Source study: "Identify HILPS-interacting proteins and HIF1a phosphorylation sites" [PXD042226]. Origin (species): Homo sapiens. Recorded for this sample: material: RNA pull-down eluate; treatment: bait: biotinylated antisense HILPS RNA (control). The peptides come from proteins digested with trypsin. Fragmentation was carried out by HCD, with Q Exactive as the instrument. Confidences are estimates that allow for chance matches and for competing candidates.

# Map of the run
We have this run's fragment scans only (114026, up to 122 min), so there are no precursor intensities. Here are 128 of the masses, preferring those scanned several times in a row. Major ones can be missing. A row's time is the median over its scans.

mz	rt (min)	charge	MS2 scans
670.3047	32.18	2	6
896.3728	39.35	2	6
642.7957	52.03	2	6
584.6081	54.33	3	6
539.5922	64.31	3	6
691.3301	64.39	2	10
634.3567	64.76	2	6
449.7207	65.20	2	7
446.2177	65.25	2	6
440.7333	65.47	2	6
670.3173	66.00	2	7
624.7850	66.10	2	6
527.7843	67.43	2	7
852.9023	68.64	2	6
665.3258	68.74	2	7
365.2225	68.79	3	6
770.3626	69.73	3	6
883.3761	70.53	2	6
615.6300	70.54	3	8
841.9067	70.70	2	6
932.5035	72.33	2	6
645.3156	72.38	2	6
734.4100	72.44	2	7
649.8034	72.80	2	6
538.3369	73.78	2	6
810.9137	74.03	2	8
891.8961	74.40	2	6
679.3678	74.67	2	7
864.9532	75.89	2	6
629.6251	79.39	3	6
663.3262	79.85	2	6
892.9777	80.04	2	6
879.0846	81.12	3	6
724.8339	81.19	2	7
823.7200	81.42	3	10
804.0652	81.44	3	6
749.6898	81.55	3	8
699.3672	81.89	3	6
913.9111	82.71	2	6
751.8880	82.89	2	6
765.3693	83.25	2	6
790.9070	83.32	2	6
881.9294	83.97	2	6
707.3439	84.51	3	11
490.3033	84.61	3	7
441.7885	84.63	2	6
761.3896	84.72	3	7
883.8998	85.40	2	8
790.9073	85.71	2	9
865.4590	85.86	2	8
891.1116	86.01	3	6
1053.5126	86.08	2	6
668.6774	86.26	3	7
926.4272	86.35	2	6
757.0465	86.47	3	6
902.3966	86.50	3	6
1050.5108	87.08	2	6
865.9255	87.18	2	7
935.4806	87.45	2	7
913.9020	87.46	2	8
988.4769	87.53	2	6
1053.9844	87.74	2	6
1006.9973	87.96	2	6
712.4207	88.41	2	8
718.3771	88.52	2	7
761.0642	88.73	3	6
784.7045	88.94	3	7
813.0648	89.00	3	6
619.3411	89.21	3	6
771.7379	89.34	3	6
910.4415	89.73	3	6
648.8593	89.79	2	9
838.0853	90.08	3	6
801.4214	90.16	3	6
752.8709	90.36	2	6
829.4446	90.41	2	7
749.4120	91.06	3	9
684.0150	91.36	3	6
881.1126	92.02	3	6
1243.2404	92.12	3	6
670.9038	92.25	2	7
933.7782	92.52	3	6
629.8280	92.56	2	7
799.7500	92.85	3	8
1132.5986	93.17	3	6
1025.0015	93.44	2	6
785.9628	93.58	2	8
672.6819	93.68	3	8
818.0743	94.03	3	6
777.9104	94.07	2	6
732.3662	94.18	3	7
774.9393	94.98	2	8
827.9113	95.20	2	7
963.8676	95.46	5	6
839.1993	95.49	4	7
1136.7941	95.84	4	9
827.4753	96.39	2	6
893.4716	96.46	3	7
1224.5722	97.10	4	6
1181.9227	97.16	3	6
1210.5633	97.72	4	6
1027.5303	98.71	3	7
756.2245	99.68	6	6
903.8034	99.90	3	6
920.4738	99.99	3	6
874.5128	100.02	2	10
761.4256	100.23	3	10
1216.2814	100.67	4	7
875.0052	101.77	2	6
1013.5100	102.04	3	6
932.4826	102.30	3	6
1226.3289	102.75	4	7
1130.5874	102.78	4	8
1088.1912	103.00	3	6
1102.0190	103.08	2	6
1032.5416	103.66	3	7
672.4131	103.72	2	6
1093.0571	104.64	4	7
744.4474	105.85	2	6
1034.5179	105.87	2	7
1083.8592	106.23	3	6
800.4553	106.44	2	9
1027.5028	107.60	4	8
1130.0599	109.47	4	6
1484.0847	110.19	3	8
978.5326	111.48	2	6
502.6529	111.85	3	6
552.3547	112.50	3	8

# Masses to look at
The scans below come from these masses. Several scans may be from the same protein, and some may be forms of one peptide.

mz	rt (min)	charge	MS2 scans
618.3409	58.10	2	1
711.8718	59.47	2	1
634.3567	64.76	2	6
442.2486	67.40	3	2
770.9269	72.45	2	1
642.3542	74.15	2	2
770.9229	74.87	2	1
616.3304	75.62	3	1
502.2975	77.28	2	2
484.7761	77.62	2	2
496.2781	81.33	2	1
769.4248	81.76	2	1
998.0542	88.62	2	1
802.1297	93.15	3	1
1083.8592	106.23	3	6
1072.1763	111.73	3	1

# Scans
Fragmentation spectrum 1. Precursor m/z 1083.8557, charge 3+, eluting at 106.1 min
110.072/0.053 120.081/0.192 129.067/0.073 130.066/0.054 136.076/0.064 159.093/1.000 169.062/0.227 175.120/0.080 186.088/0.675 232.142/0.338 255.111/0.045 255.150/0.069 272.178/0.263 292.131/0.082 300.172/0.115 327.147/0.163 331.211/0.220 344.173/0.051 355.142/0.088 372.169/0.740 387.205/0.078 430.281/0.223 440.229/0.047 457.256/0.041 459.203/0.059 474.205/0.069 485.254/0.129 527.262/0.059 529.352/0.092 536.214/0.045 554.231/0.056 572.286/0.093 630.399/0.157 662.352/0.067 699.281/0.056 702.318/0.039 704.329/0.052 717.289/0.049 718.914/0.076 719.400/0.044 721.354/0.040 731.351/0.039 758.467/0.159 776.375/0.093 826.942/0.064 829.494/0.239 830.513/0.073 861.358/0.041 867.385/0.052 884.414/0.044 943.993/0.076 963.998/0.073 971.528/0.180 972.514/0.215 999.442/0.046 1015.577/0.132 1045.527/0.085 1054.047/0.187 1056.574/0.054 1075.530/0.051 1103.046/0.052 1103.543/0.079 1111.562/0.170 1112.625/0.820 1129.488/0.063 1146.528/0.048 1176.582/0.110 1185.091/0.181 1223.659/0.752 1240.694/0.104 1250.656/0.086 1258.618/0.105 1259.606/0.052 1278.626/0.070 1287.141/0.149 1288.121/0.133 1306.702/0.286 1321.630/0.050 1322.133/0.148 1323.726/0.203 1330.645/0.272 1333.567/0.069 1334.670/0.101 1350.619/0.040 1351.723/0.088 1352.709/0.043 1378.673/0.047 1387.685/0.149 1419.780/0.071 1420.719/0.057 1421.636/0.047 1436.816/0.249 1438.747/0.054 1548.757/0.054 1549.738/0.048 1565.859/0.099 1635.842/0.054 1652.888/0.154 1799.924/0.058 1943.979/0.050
Shortlist: no confident match

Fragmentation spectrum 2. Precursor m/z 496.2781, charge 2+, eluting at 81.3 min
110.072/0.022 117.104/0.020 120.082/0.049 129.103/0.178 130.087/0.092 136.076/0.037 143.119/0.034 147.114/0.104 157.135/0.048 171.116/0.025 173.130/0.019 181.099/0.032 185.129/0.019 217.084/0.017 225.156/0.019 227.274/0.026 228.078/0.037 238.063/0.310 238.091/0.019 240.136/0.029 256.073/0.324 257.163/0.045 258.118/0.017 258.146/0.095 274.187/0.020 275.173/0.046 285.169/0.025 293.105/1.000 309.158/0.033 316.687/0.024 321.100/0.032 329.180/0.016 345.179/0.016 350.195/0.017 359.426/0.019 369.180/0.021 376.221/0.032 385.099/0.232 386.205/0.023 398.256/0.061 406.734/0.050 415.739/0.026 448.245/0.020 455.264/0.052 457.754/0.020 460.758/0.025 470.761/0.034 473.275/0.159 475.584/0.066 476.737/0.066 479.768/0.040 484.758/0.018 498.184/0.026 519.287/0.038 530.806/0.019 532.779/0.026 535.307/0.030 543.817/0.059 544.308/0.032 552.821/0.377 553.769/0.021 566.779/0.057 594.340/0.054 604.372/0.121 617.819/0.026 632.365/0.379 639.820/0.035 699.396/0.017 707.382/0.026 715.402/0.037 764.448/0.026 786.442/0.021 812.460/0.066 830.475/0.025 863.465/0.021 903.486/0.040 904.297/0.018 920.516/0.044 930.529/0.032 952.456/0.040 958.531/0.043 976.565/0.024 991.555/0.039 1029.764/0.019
Shortlist:
  AGRPHPTQK 0.90
Protein: Acetyl-CoA carboxylase 1 (ACACA, Q13085)
Annotation:
mz,ion
110.07,imm H
129.10,y1-18
130.09,y1-17
147.11,y1
257.16,y2-18
258.15,y2-17
275.17,y2
285.17,b3
376.22,y3
455.26,y4-18
460.76,y8^2+
473.28,y4
519.29,b5
707.38,y6
903.49,y8-17
920.52,y8
991.56,parent

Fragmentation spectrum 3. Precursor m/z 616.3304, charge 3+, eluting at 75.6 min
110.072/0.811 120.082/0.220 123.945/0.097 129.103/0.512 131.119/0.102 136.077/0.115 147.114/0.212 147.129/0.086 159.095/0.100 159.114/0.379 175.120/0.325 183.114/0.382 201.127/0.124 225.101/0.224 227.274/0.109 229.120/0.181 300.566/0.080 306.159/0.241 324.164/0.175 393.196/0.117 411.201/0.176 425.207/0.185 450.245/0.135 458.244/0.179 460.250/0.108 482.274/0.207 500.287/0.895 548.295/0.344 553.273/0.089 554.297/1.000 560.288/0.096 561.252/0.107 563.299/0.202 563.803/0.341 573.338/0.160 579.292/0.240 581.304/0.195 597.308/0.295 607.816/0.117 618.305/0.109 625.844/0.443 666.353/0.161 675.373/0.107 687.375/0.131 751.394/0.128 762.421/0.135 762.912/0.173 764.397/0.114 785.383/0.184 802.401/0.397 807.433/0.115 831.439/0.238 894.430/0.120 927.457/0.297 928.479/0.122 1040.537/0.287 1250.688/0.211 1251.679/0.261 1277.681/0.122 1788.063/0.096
Shortlist:
  SVHSSVPLLN[Ammonia-loss]SKDPIDR 0.70
  other 0.30
Protein: Acetyl-CoA carboxylase 1 (ACACA, Q13085), if the peptide is right
Annotation:
mz,ion
110.07,imm H
159.11,a2
175.12,y1
306.16,b3-18
324.16,b3
393.20,b4-18
411.20,b4
482.27,y4-18
500.29,y4
554.30,y15^3+
579.29,b6-18
597.31,b6
625.84,y11^2+
675.37,y12^2+
762.42,y14^2+
807.43,b8
927.46,y8
1040.54,y9
1250.69,y11

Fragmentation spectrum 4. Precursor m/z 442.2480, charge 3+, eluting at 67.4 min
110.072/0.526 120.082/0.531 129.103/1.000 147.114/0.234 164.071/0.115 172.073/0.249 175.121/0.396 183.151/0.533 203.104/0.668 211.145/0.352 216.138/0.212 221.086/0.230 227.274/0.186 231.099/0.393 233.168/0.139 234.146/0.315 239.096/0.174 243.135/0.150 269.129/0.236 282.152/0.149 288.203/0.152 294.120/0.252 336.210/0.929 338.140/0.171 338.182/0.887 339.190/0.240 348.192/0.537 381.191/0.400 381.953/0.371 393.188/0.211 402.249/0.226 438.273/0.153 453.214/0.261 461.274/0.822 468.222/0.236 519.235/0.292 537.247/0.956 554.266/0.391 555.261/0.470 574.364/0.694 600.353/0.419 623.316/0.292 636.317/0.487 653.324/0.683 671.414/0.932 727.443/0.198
Shortlist:
  [Carbamidomethyl]-SVHSSVPLLNSK 0.55
  SVH[Carbamidomethyl]SSVPLLNSK 0.15
  other 0.30
Too few site-determining ions to place the modification firmly.
Protein: Acetyl-CoA carboxylase 1 (ACACA, Q13085), if the peptide is right
Annotation under the best match:
mz,ion
110.07,imm H
129.10,y1-18
147.11,y1
183.15,internal PL-28
211.15,internal PL
216.14,a2
234.15,y2
269.13,b5-18^2+
336.21,y6^2+
348.19,y3
381.19,b3
438.27,internal PLLN
461.27,y4
468.22,b4
537.25,b5-18
555.26,b5
574.36,y5
636.32,b6-18
671.41,y6

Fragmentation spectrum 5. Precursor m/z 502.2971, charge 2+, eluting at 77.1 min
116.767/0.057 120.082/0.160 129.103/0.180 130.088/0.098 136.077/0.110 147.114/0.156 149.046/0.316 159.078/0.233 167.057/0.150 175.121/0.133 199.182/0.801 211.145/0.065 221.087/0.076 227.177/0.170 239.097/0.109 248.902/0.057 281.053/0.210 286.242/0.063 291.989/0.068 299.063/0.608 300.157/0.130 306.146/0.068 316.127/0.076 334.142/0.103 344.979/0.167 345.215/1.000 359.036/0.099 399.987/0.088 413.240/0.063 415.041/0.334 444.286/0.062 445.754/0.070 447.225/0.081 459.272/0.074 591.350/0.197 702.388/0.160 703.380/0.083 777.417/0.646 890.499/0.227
Shortlist:
  IIE[Carbamidomethyl]FVPTK 0.90
Protein: Acetyl-CoA carboxylase 1 (ACACA, Q13085)
Annotation:
mz,ion
120.08,imm F
129.10,y1-18
130.09,y1-17
147.11,y1
199.18,a2
227.18,b2
300.16,internal IE[Carbamidomethyl]
306.15,internal E[Carbamidomethyl]F-28
334.14,internal E[Carbamidomethyl]F
345.22,y3
413.24,b3
444.29,y4
445.75,y7^2+
447.23,internal IE[Carbamidomethyl]F
591.35,y5
777.42,y6
890.50,y7

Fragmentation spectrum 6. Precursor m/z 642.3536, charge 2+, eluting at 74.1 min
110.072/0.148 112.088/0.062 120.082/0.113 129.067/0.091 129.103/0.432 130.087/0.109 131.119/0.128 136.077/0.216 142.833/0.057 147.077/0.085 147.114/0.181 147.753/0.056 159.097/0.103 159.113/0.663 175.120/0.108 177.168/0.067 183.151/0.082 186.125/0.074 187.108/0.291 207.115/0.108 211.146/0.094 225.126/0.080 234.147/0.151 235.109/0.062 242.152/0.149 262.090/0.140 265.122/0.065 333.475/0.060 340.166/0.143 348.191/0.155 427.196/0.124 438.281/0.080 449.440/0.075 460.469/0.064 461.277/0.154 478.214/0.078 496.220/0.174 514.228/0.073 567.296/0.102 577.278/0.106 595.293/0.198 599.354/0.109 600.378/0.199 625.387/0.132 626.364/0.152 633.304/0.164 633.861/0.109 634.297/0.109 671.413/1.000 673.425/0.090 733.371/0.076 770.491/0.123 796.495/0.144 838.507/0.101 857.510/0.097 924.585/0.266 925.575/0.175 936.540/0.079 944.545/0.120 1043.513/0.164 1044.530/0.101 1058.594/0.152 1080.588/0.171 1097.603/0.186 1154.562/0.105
Shortlist:
  SVH[Oxidation]SSVPLLNSK 0.90
Protein: Acetyl-CoA carboxylase 1 (ACACA, Q13085)
Annotation:
mz,ion
110.07,imm H
129.10,y1-18
130.09,y1-17
147.11,y1
159.11,a2
183.15,internal PL-28
187.11,b2
211.15,internal PL
234.15,y2
340.17,b3
348.19,y3
427.20,b4
461.28,y4
496.22,b5-18
514.23,b5
595.29,b6-18
671.41,y6
770.49,y7
857.51,y8
944.55,y9
1080.59,y10-17
1097.60,y10

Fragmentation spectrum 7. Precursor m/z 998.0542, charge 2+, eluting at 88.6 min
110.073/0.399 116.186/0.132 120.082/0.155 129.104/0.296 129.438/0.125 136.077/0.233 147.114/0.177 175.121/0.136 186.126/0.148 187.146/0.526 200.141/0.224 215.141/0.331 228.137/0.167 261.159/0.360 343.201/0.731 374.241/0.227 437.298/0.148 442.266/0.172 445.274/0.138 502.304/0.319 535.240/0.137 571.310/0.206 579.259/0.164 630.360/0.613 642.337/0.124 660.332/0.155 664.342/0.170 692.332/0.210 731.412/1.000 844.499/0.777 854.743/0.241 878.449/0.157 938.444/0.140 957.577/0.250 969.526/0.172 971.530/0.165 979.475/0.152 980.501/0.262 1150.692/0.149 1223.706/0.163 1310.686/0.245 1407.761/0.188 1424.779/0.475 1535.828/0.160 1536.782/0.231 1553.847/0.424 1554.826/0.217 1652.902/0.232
Shortlist:
  TIQVENSH[Oxidation]LILTGAGALNK 0.75
  other 0.25
Protein: Acetyl-CoA carboxylase 1 (ACACA, Q13085), if the peptide is right
Annotation:
mz,ion
110.07,imm H
129.10,y1-18
147.11,y1
187.15,a2
200.14,internal QV-28
215.14,b2
228.14,internal QV
261.16,y2
343.20,b3
374.24,y3
442.27,b4
445.27,y4
502.30,y5
571.31,b5
630.36,y7
731.41,y8
844.50,y9
957.58,y10
1223.71,y12
1407.76,y14-17
1424.78,y14
1535.83,y15-18
1536.78,y15-17
1553.85,y15
1652.90,y16

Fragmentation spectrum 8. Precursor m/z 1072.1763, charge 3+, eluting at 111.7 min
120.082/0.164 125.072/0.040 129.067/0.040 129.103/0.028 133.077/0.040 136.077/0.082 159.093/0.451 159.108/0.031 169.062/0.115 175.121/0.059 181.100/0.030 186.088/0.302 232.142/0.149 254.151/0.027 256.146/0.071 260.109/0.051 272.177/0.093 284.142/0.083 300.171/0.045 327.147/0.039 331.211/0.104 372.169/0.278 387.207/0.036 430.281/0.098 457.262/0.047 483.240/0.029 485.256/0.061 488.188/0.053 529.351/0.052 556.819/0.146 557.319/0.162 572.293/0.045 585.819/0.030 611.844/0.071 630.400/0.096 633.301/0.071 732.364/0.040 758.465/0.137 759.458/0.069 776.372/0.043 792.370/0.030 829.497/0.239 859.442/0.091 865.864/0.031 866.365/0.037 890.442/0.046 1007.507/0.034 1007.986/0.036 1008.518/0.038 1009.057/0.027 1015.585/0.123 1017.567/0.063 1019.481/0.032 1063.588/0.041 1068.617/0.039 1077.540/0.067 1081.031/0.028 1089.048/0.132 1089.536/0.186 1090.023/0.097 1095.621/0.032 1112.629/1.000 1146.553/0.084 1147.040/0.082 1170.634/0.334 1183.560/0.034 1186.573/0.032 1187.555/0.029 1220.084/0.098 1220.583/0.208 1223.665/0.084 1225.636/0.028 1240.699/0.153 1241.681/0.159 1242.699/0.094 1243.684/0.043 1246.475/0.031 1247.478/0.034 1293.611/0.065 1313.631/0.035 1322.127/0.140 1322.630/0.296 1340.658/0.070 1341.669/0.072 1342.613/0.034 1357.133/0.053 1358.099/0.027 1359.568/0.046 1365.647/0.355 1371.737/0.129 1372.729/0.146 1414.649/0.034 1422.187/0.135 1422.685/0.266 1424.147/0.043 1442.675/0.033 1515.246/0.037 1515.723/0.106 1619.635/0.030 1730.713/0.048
Shortlist:
  GQWLSGFFDYGSFSEIMQPWAQTVVVGR and a sodium ion in place of a proton (+21.982 Da), position not fixed by the fragments 0.90
Protein: Acetyl-CoA carboxylase 1 (ACACA, Q13085)
Annotation:
mz,ion
120.08,imm F
136.08,imm Y
159.09,imm W
169.06,b2-17
175.12,y1
186.09,b2
232.14,y2
256.15,internal PW-28
260.11,internal MQ
272.18,internal WL-28
284.14,internal PW
300.17,internal WL
331.21,y3
372.17,b3
387.21,internal WLS
430.28,y4
457.26,a4
483.24,internal QPWA
485.26,b4
529.35,y5
556.82,y10^2+
557.32,y10^2+ iso1
572.29,b5
611.84,y11-18^2+
630.40,y6
758.47,y7
776.37,b7
829.50,y8
1007.51,y18^2+
1015.59,y9
1089.05,y19^2+
1095.62,y10-17
1112.63,y10
1146.55,y20^2+
1220.08,y21^2+
1220.58,y21^2+ iso1
1223.67,y11-17
1240.70,y11
1293.61,y22^2+
1313.63,y23-17^2+
1322.13,y23^2+
1322.63,y23^2+ iso1
1357.13,y24-17^2+
1365.65,y24^2+
1371.74,y12
1372.73,y12 iso1
1422.19,y25^2+
1422.69,y25^2+ iso1
1515.25,y26^2+
1730.71,b15

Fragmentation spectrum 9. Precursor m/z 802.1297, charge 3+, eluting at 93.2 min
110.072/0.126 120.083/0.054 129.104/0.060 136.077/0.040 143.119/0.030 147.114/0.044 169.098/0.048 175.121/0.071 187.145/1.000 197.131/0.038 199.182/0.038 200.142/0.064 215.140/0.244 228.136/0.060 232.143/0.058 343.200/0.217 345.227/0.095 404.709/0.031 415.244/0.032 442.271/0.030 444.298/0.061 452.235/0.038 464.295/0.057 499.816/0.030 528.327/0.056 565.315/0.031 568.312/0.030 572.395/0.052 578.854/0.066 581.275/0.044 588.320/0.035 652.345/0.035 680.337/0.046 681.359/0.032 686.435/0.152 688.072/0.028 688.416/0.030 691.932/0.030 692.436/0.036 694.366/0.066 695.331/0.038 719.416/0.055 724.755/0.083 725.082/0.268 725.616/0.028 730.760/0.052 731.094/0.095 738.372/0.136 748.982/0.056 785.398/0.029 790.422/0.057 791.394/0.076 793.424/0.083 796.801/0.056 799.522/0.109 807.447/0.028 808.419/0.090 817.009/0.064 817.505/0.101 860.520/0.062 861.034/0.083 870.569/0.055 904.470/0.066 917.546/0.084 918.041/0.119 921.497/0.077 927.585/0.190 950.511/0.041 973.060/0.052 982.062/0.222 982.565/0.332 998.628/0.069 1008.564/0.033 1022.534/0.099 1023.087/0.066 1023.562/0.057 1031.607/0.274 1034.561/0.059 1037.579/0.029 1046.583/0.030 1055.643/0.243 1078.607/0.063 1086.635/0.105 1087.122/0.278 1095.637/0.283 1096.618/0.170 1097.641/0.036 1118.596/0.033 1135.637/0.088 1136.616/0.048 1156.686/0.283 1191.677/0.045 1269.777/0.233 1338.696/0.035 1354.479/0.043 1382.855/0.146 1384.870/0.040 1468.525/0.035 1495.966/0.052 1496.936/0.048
Shortlist:
  TIQVENSHLILTGAGALNKVLGR 0.99
Protein: Acetyl-CoA carboxylase 1 (ACACA, Q13085)
Annotation:
mz,ion
110.07,imm H
175.12,y1
187.15,a2
197.13,b2-18
200.14,internal QV-28
215.14,b2
228.14,internal QV
232.14,y2
343.20,b3
345.23,y3
442.27,b4
444.30,y4
464.30,y9^2+
499.82,y10^2+
528.33,y11^2+
568.31,b10^2+
572.40,y5
578.85,y12^2+
686.44,y6
688.07,y20^3+
691.93,y14^2+
692.44,y14^2+ iso1
730.76,y21^3+
731.09,y21^3+ iso1
799.52,y7
817.01,y16^2+
817.51,y16^2+ iso1
860.52,y17^2+
870.57,y8
917.55,y18^2+
918.04,y18^2+ iso1
927.59,y9
973.06,y19-18^2+
982.06,y19^2+
982.57,y19^2+ iso1
998.63,y10
1022.53,b9
1023.09,y20-17^2+
1031.61,y20^2+
1055.64,y11
1078.61,b21-17^2+
1086.64,y21-18^2+
1087.12,b21^2+
1095.64,y21^2+
1118.60,b10-17
1135.64,b10
1156.69,y12
1269.78,y13
1382.86,y14
1495.97,y15

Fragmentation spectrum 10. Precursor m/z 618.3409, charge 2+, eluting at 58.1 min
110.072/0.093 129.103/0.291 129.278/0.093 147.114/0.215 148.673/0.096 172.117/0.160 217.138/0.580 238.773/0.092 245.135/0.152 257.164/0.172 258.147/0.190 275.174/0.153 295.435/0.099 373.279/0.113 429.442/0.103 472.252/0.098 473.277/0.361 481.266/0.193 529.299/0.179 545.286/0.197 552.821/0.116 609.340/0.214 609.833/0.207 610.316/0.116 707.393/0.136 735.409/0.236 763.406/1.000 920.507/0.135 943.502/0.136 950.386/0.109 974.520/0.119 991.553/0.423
Relative to scan 2, this peptide measures about 244.13 Da heavier. Recurring here: scan 2's y1, y2, y4, y6 and y8. Moved by the same mass: that scan's b3 to 529.30 (b5 here), b5 to 763.41 (b7 here).
Shortlist:
  MLAGRPHPTQK 0.99
Protein: Acetyl-CoA carboxylase 1 (ACACA, Q13085)
Annotation:
mz,ion
110.07,imm H
129.10,y1-18
147.11,y1
217.14,a2
245.14,b2
257.16,y2-18
258.15,y2-17
275.17,y2
472.25,b9-18^2+
473.28,y4
481.27,b9^2+
529.30,b5
545.29,b10^2+
552.82,y10^2+
609.34,parent-18^2+
609.83,parent-17^2+
707.39,y6
763.41,b7
920.51,y8
943.50,b9-18
974.52,y9-17
991.55,y9

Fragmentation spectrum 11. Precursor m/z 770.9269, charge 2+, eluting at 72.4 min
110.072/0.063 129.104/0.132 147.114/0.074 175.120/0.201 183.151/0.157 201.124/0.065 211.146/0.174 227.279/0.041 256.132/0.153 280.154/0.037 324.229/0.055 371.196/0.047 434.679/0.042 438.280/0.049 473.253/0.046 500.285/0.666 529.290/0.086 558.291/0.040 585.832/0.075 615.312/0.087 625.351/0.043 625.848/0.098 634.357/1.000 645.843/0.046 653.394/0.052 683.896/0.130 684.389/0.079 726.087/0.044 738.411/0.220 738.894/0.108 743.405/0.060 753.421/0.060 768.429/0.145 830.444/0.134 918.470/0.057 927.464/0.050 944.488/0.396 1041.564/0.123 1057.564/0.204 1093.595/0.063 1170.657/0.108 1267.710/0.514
Shortlist:
  SSVPLLNSKDPIDR 0.99
Protein: Acetyl-CoA carboxylase 1 (ACACA, Q13085)
Annotation:
mz,ion
175.12,y1
183.15,internal PL-28
211.15,internal PL
256.13,b3-18
324.23,internal PLL
371.20,b4
500.29,y4
529.29,y9^2+
585.83,y10^2+
615.31,y5
625.35,y11-18^2+
625.85,y11-17^2+
634.36,y11^2+
683.90,y12^2+
743.41,y6
830.44,y7
927.46,y8-17
944.49,y8
1041.56,b10
1057.56,y9
1170.66,y10
1267.71,y11

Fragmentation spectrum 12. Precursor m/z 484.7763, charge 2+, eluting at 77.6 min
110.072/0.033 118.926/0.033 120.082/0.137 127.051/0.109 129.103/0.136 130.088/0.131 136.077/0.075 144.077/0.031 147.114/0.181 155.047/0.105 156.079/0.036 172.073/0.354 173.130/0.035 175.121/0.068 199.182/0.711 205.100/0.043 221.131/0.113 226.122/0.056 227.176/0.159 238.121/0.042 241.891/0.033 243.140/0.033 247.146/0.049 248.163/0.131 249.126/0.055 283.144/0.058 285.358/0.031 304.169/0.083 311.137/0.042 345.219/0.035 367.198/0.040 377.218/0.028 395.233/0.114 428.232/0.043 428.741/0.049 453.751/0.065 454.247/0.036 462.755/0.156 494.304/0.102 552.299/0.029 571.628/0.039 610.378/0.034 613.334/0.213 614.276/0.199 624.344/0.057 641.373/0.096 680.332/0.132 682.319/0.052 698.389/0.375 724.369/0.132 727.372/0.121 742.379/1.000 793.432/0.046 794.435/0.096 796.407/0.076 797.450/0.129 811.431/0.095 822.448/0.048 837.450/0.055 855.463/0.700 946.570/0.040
Compared with scan 5, the neutral mass is about 35.04 Da lighter. Shared peaks include scan 5's b2, y1 and y3. Moved by the same mass, divided by the ion's charge: that scan's y6 to 742.38, y7 to 855.46, y7^2+ to 428.23.
Shortlist:
  IIEFVPTK and a sodium ion in place of a proton (+21.982 Da), position not fixed by the fragments 0.90
Protein: Acetyl-CoA carboxylase 1 (ACACA, Q13085)
Annotation:
mz,ion
120.08,imm F
129.10,y1-18
130.09,y1-17
147.11,y1
199.18,a2
227.18,b2
247.15,internal FV
248.16,y2
345.22,y3
428.23,y7^2+
624.34,b5
724.37,y6-18
742.38,y6
822.45,b7
837.45,y7-18
855.46,y7

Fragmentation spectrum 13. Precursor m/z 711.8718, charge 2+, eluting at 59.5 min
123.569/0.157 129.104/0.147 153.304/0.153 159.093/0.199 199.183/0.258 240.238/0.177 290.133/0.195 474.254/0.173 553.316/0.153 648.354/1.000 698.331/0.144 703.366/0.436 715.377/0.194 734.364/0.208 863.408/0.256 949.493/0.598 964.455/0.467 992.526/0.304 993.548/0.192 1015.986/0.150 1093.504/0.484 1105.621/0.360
Shortlist:
  WMLAGRPHPTQ[Deamidated]K 0.75
  other 0.25
Protein: Acetyl-CoA carboxylase 1 (ACACA, Q13085), if the peptide is right
Annotation:
mz,ion
129.10,y1-18
159.09,imm W
290.13,a2
474.25,y4
553.32,y10^2+
703.37,parent-17^2+
715.38,b6
949.49,b8
992.53,y9
1105.62,y10

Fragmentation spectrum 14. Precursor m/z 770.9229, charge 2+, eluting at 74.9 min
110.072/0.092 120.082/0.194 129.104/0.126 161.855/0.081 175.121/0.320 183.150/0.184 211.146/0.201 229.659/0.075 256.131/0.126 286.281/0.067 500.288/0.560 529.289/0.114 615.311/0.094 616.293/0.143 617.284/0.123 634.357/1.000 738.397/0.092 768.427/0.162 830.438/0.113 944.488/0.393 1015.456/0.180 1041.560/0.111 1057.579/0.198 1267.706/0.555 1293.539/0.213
Same precursor as scan 11, but 2 min later. Recurring here: that scan's y4, y5, y7, y8, y9, y9^2+, y11 and y11^2+.
Shortlist:
  SSVPLLNSKDPIDR 0.99
Protein: Acetyl-CoA carboxylase 1 (ACACA, Q13085)
Annotation:
mz,ion
175.12,y1
183.15,internal PL-28
211.15,internal PL
256.13,b3-18
500.29,y4
529.29,y9^2+
615.31,y5
634.36,y11^2+
830.44,y7
944.49,y8
1041.56,b10
1057.58,y9
1267.71,y11

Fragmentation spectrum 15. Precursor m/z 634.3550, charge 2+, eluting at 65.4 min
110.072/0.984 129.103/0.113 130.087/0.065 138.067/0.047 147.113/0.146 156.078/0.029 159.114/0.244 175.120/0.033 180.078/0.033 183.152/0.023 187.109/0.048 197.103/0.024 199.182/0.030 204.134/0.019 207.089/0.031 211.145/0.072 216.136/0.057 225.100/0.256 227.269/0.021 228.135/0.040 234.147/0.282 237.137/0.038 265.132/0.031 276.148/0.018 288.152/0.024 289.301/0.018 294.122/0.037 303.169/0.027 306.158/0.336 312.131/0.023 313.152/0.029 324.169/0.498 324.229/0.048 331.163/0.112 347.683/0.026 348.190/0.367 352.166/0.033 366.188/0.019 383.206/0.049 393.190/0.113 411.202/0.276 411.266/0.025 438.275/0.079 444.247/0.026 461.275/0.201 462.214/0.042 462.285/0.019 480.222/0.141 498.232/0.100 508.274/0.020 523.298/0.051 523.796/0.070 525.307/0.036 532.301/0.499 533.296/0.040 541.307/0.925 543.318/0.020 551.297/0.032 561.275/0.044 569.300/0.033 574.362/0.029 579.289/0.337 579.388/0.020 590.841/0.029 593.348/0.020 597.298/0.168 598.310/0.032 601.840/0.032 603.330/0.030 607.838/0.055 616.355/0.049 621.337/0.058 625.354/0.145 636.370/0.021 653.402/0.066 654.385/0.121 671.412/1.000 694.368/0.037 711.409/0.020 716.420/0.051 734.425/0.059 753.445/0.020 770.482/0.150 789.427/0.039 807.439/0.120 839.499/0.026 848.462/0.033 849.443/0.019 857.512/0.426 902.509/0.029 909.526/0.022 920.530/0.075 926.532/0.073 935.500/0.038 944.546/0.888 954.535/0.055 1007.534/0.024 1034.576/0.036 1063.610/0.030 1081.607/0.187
Relative to scan 6, the neutral mass is about 16.00 Da lighter. Recurring here: scan 6's y1, y2, y3, y4, y6, y7, y8 and y9. Moved by the same mass: scan 6's b3 to 324.17, b4 to 411.20, b5 to 498.23, y10 to 1081.61.
Shortlist:
  SVHSSVPLLNSK 0.99
Protein: Acetyl-CoA carboxylase 1 (ACACA, Q13085)
Annotation:
mz,ion
110.07,imm H
129.10,y1-18
130.09,y1-17
147.11,y1
159.11,a2
183.15,internal PL-28
187.11,b2
197.10,internal HS-28
207.09,internal HS-18
211.15,internal PL
216.14,y2-18
225.10,internal HS
228.14,internal LN
234.15,y2
237.14,internal VH
294.12,internal HSS-18
306.16,b3-18
312.13,internal HSS
324.17,b3
324.23,internal PLL
331.16,y3-17
347.68,b7^2+
348.19,y3
383.21,a4
393.19,b4-18
411.20,b4
438.28,internal PLLN
444.25,y4-17
461.28,y4
480.22,b5-18
498.23,b5
525.31,internal PLLNS
532.30,y10-18^2+
541.31,y10^2+
574.36,y5
579.29,b6-18
590.84,y11^2+
597.30,b6
625.35,parent-18^2+
653.40,y6-18
654.39,y6-17
671.41,y6
770.48,y7
789.43,b8-18
807.44,b8
839.50,y8-18
857.51,y8
902.51,b9-18
920.53,b9
926.53,y9-18
944.55,y9
1034.58,b10
1081.61,y10

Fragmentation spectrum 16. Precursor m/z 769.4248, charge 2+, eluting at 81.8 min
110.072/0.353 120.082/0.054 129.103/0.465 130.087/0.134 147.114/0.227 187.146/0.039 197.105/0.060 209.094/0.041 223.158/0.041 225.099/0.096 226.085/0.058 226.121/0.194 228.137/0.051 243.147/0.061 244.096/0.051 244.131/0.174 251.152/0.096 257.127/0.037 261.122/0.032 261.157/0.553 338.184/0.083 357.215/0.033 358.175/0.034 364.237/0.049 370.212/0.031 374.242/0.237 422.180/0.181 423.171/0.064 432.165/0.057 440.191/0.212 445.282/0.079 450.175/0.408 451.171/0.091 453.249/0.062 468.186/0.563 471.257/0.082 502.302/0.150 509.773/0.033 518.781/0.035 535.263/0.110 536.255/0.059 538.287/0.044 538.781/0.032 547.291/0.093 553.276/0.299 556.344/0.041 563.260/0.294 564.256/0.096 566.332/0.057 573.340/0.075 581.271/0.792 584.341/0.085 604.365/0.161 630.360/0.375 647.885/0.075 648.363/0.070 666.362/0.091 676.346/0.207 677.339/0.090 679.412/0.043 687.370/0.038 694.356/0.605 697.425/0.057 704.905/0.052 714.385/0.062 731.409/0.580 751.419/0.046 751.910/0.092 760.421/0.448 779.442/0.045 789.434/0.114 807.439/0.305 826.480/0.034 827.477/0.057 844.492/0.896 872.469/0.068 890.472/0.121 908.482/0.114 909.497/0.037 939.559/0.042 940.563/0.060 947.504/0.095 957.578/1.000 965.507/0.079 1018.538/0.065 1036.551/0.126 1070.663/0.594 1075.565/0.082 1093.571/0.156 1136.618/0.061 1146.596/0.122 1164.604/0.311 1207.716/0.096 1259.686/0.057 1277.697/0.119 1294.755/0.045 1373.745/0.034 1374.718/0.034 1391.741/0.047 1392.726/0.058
Shortlist:
  ENSHLILTGAGALNK 0.99
Protein: Acetyl-CoA carboxylase 1 (ACACA, Q13085)
Annotation:
mz,ion
110.07,imm H
129.10,y1-18
130.09,y1-17
147.11,y1
197.11,internal SH-28
223.16,internal HL-28
225.10,internal SH
226.09,b2-18
228.14,internal LN
243.15,y2-18
244.10,b2
244.13,y2-17
251.15,internal HL
257.13,internal GAGA
261.16,y2
338.18,internal SHL
357.22,y3-17
364.24,internal HLI
374.24,y3
440.19,a4
445.28,y4
450.18,b4-18
468.19,b4
502.30,y5
509.77,b10-18^2+
518.78,b10^2+
538.29,b11-18^2+
538.78,b11-17^2+
547.29,b11^2+
553.28,a5
563.26,b5-18
573.34,y6
581.27,b5
604.37,y12^2+
630.36,y7
647.89,y13^2+
666.36,a6
676.35,b6-18
687.37,b14-18^2+
694.36,b6
704.91,y14^2+
714.39,y8-17
731.41,y8
760.42,parent-18^2+
779.44,a7
789.43,b7-18
807.44,b7
826.48,y9-18
844.49,y9
890.47,b8-18
908.48,b8
939.56,y10-18
947.50,b9-18
957.58,y10
965.51,b9
1018.54,b10-18
1036.55,b10
1070.66,y11
1075.57,b11-18
1093.57,b11
1136.62,a12
1146.60,b12-18
1164.60,b12
1207.72,y12
1259.69,b13-18
1277.70,b13
1294.76,y13
1374.72,b14-17
1391.74,b14

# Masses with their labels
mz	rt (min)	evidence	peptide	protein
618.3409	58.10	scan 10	MLAGRPHPTQK	ACACA
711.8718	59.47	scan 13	WMLAGRPHPTQ[Deamidated]K (uncertain)	ACACA, if the peptide is right
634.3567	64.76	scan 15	SVHSSVPLLNSK	ACACA
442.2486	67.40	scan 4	[Carbamidomethyl]-SVHSSVPLLNSK (uncertain)	ACACA, if the peptide is right
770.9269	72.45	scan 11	SSVPLLNSKDPIDR	ACACA
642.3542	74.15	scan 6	SVH[Oxidation]SSVPLLNSK	ACACA
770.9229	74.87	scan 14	SSVPLLNSKDPIDR	ACACA
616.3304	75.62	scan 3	SVHSSVPLLN[Ammonia-loss]SKDPIDR (uncertain)	ACACA, if the peptide is right
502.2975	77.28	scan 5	IIE[Carbamidomethyl]FVPTK	ACACA
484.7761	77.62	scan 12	IIEFVPTK plus a sodium ion in place of a proton (+21.982 Da), site not determined	ACACA
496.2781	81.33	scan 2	AGRPHPTQK	ACACA
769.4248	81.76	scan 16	ENSHLILTGAGALNK	ACACA
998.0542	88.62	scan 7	TIQVENSH[Oxidation]LILTGAGALNK (uncertain)	ACACA, if the peptide is right
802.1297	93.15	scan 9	TIQVENSHLILTGAGALNKVLGR	ACACA
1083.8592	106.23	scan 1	no label	-
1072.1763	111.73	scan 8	GQWLSGFFDYGSFSEIMQPWAQTVVVGR with a sodium ion in place of a proton (+21.982 Da); the site is not settled	ACACA

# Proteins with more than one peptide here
- Scans 2, 5, 6, 8, 9, 10, 11, 12, 14, 15 and 16: 8 peptides of Acetyl-CoA carboxylase 1 (ACACA, Q13085). These scans cover residues 1838-1860, 1905-1929 and 1937-1975 of its 2346 residues. Scans 3, 4, 7 and 13 may belong here too.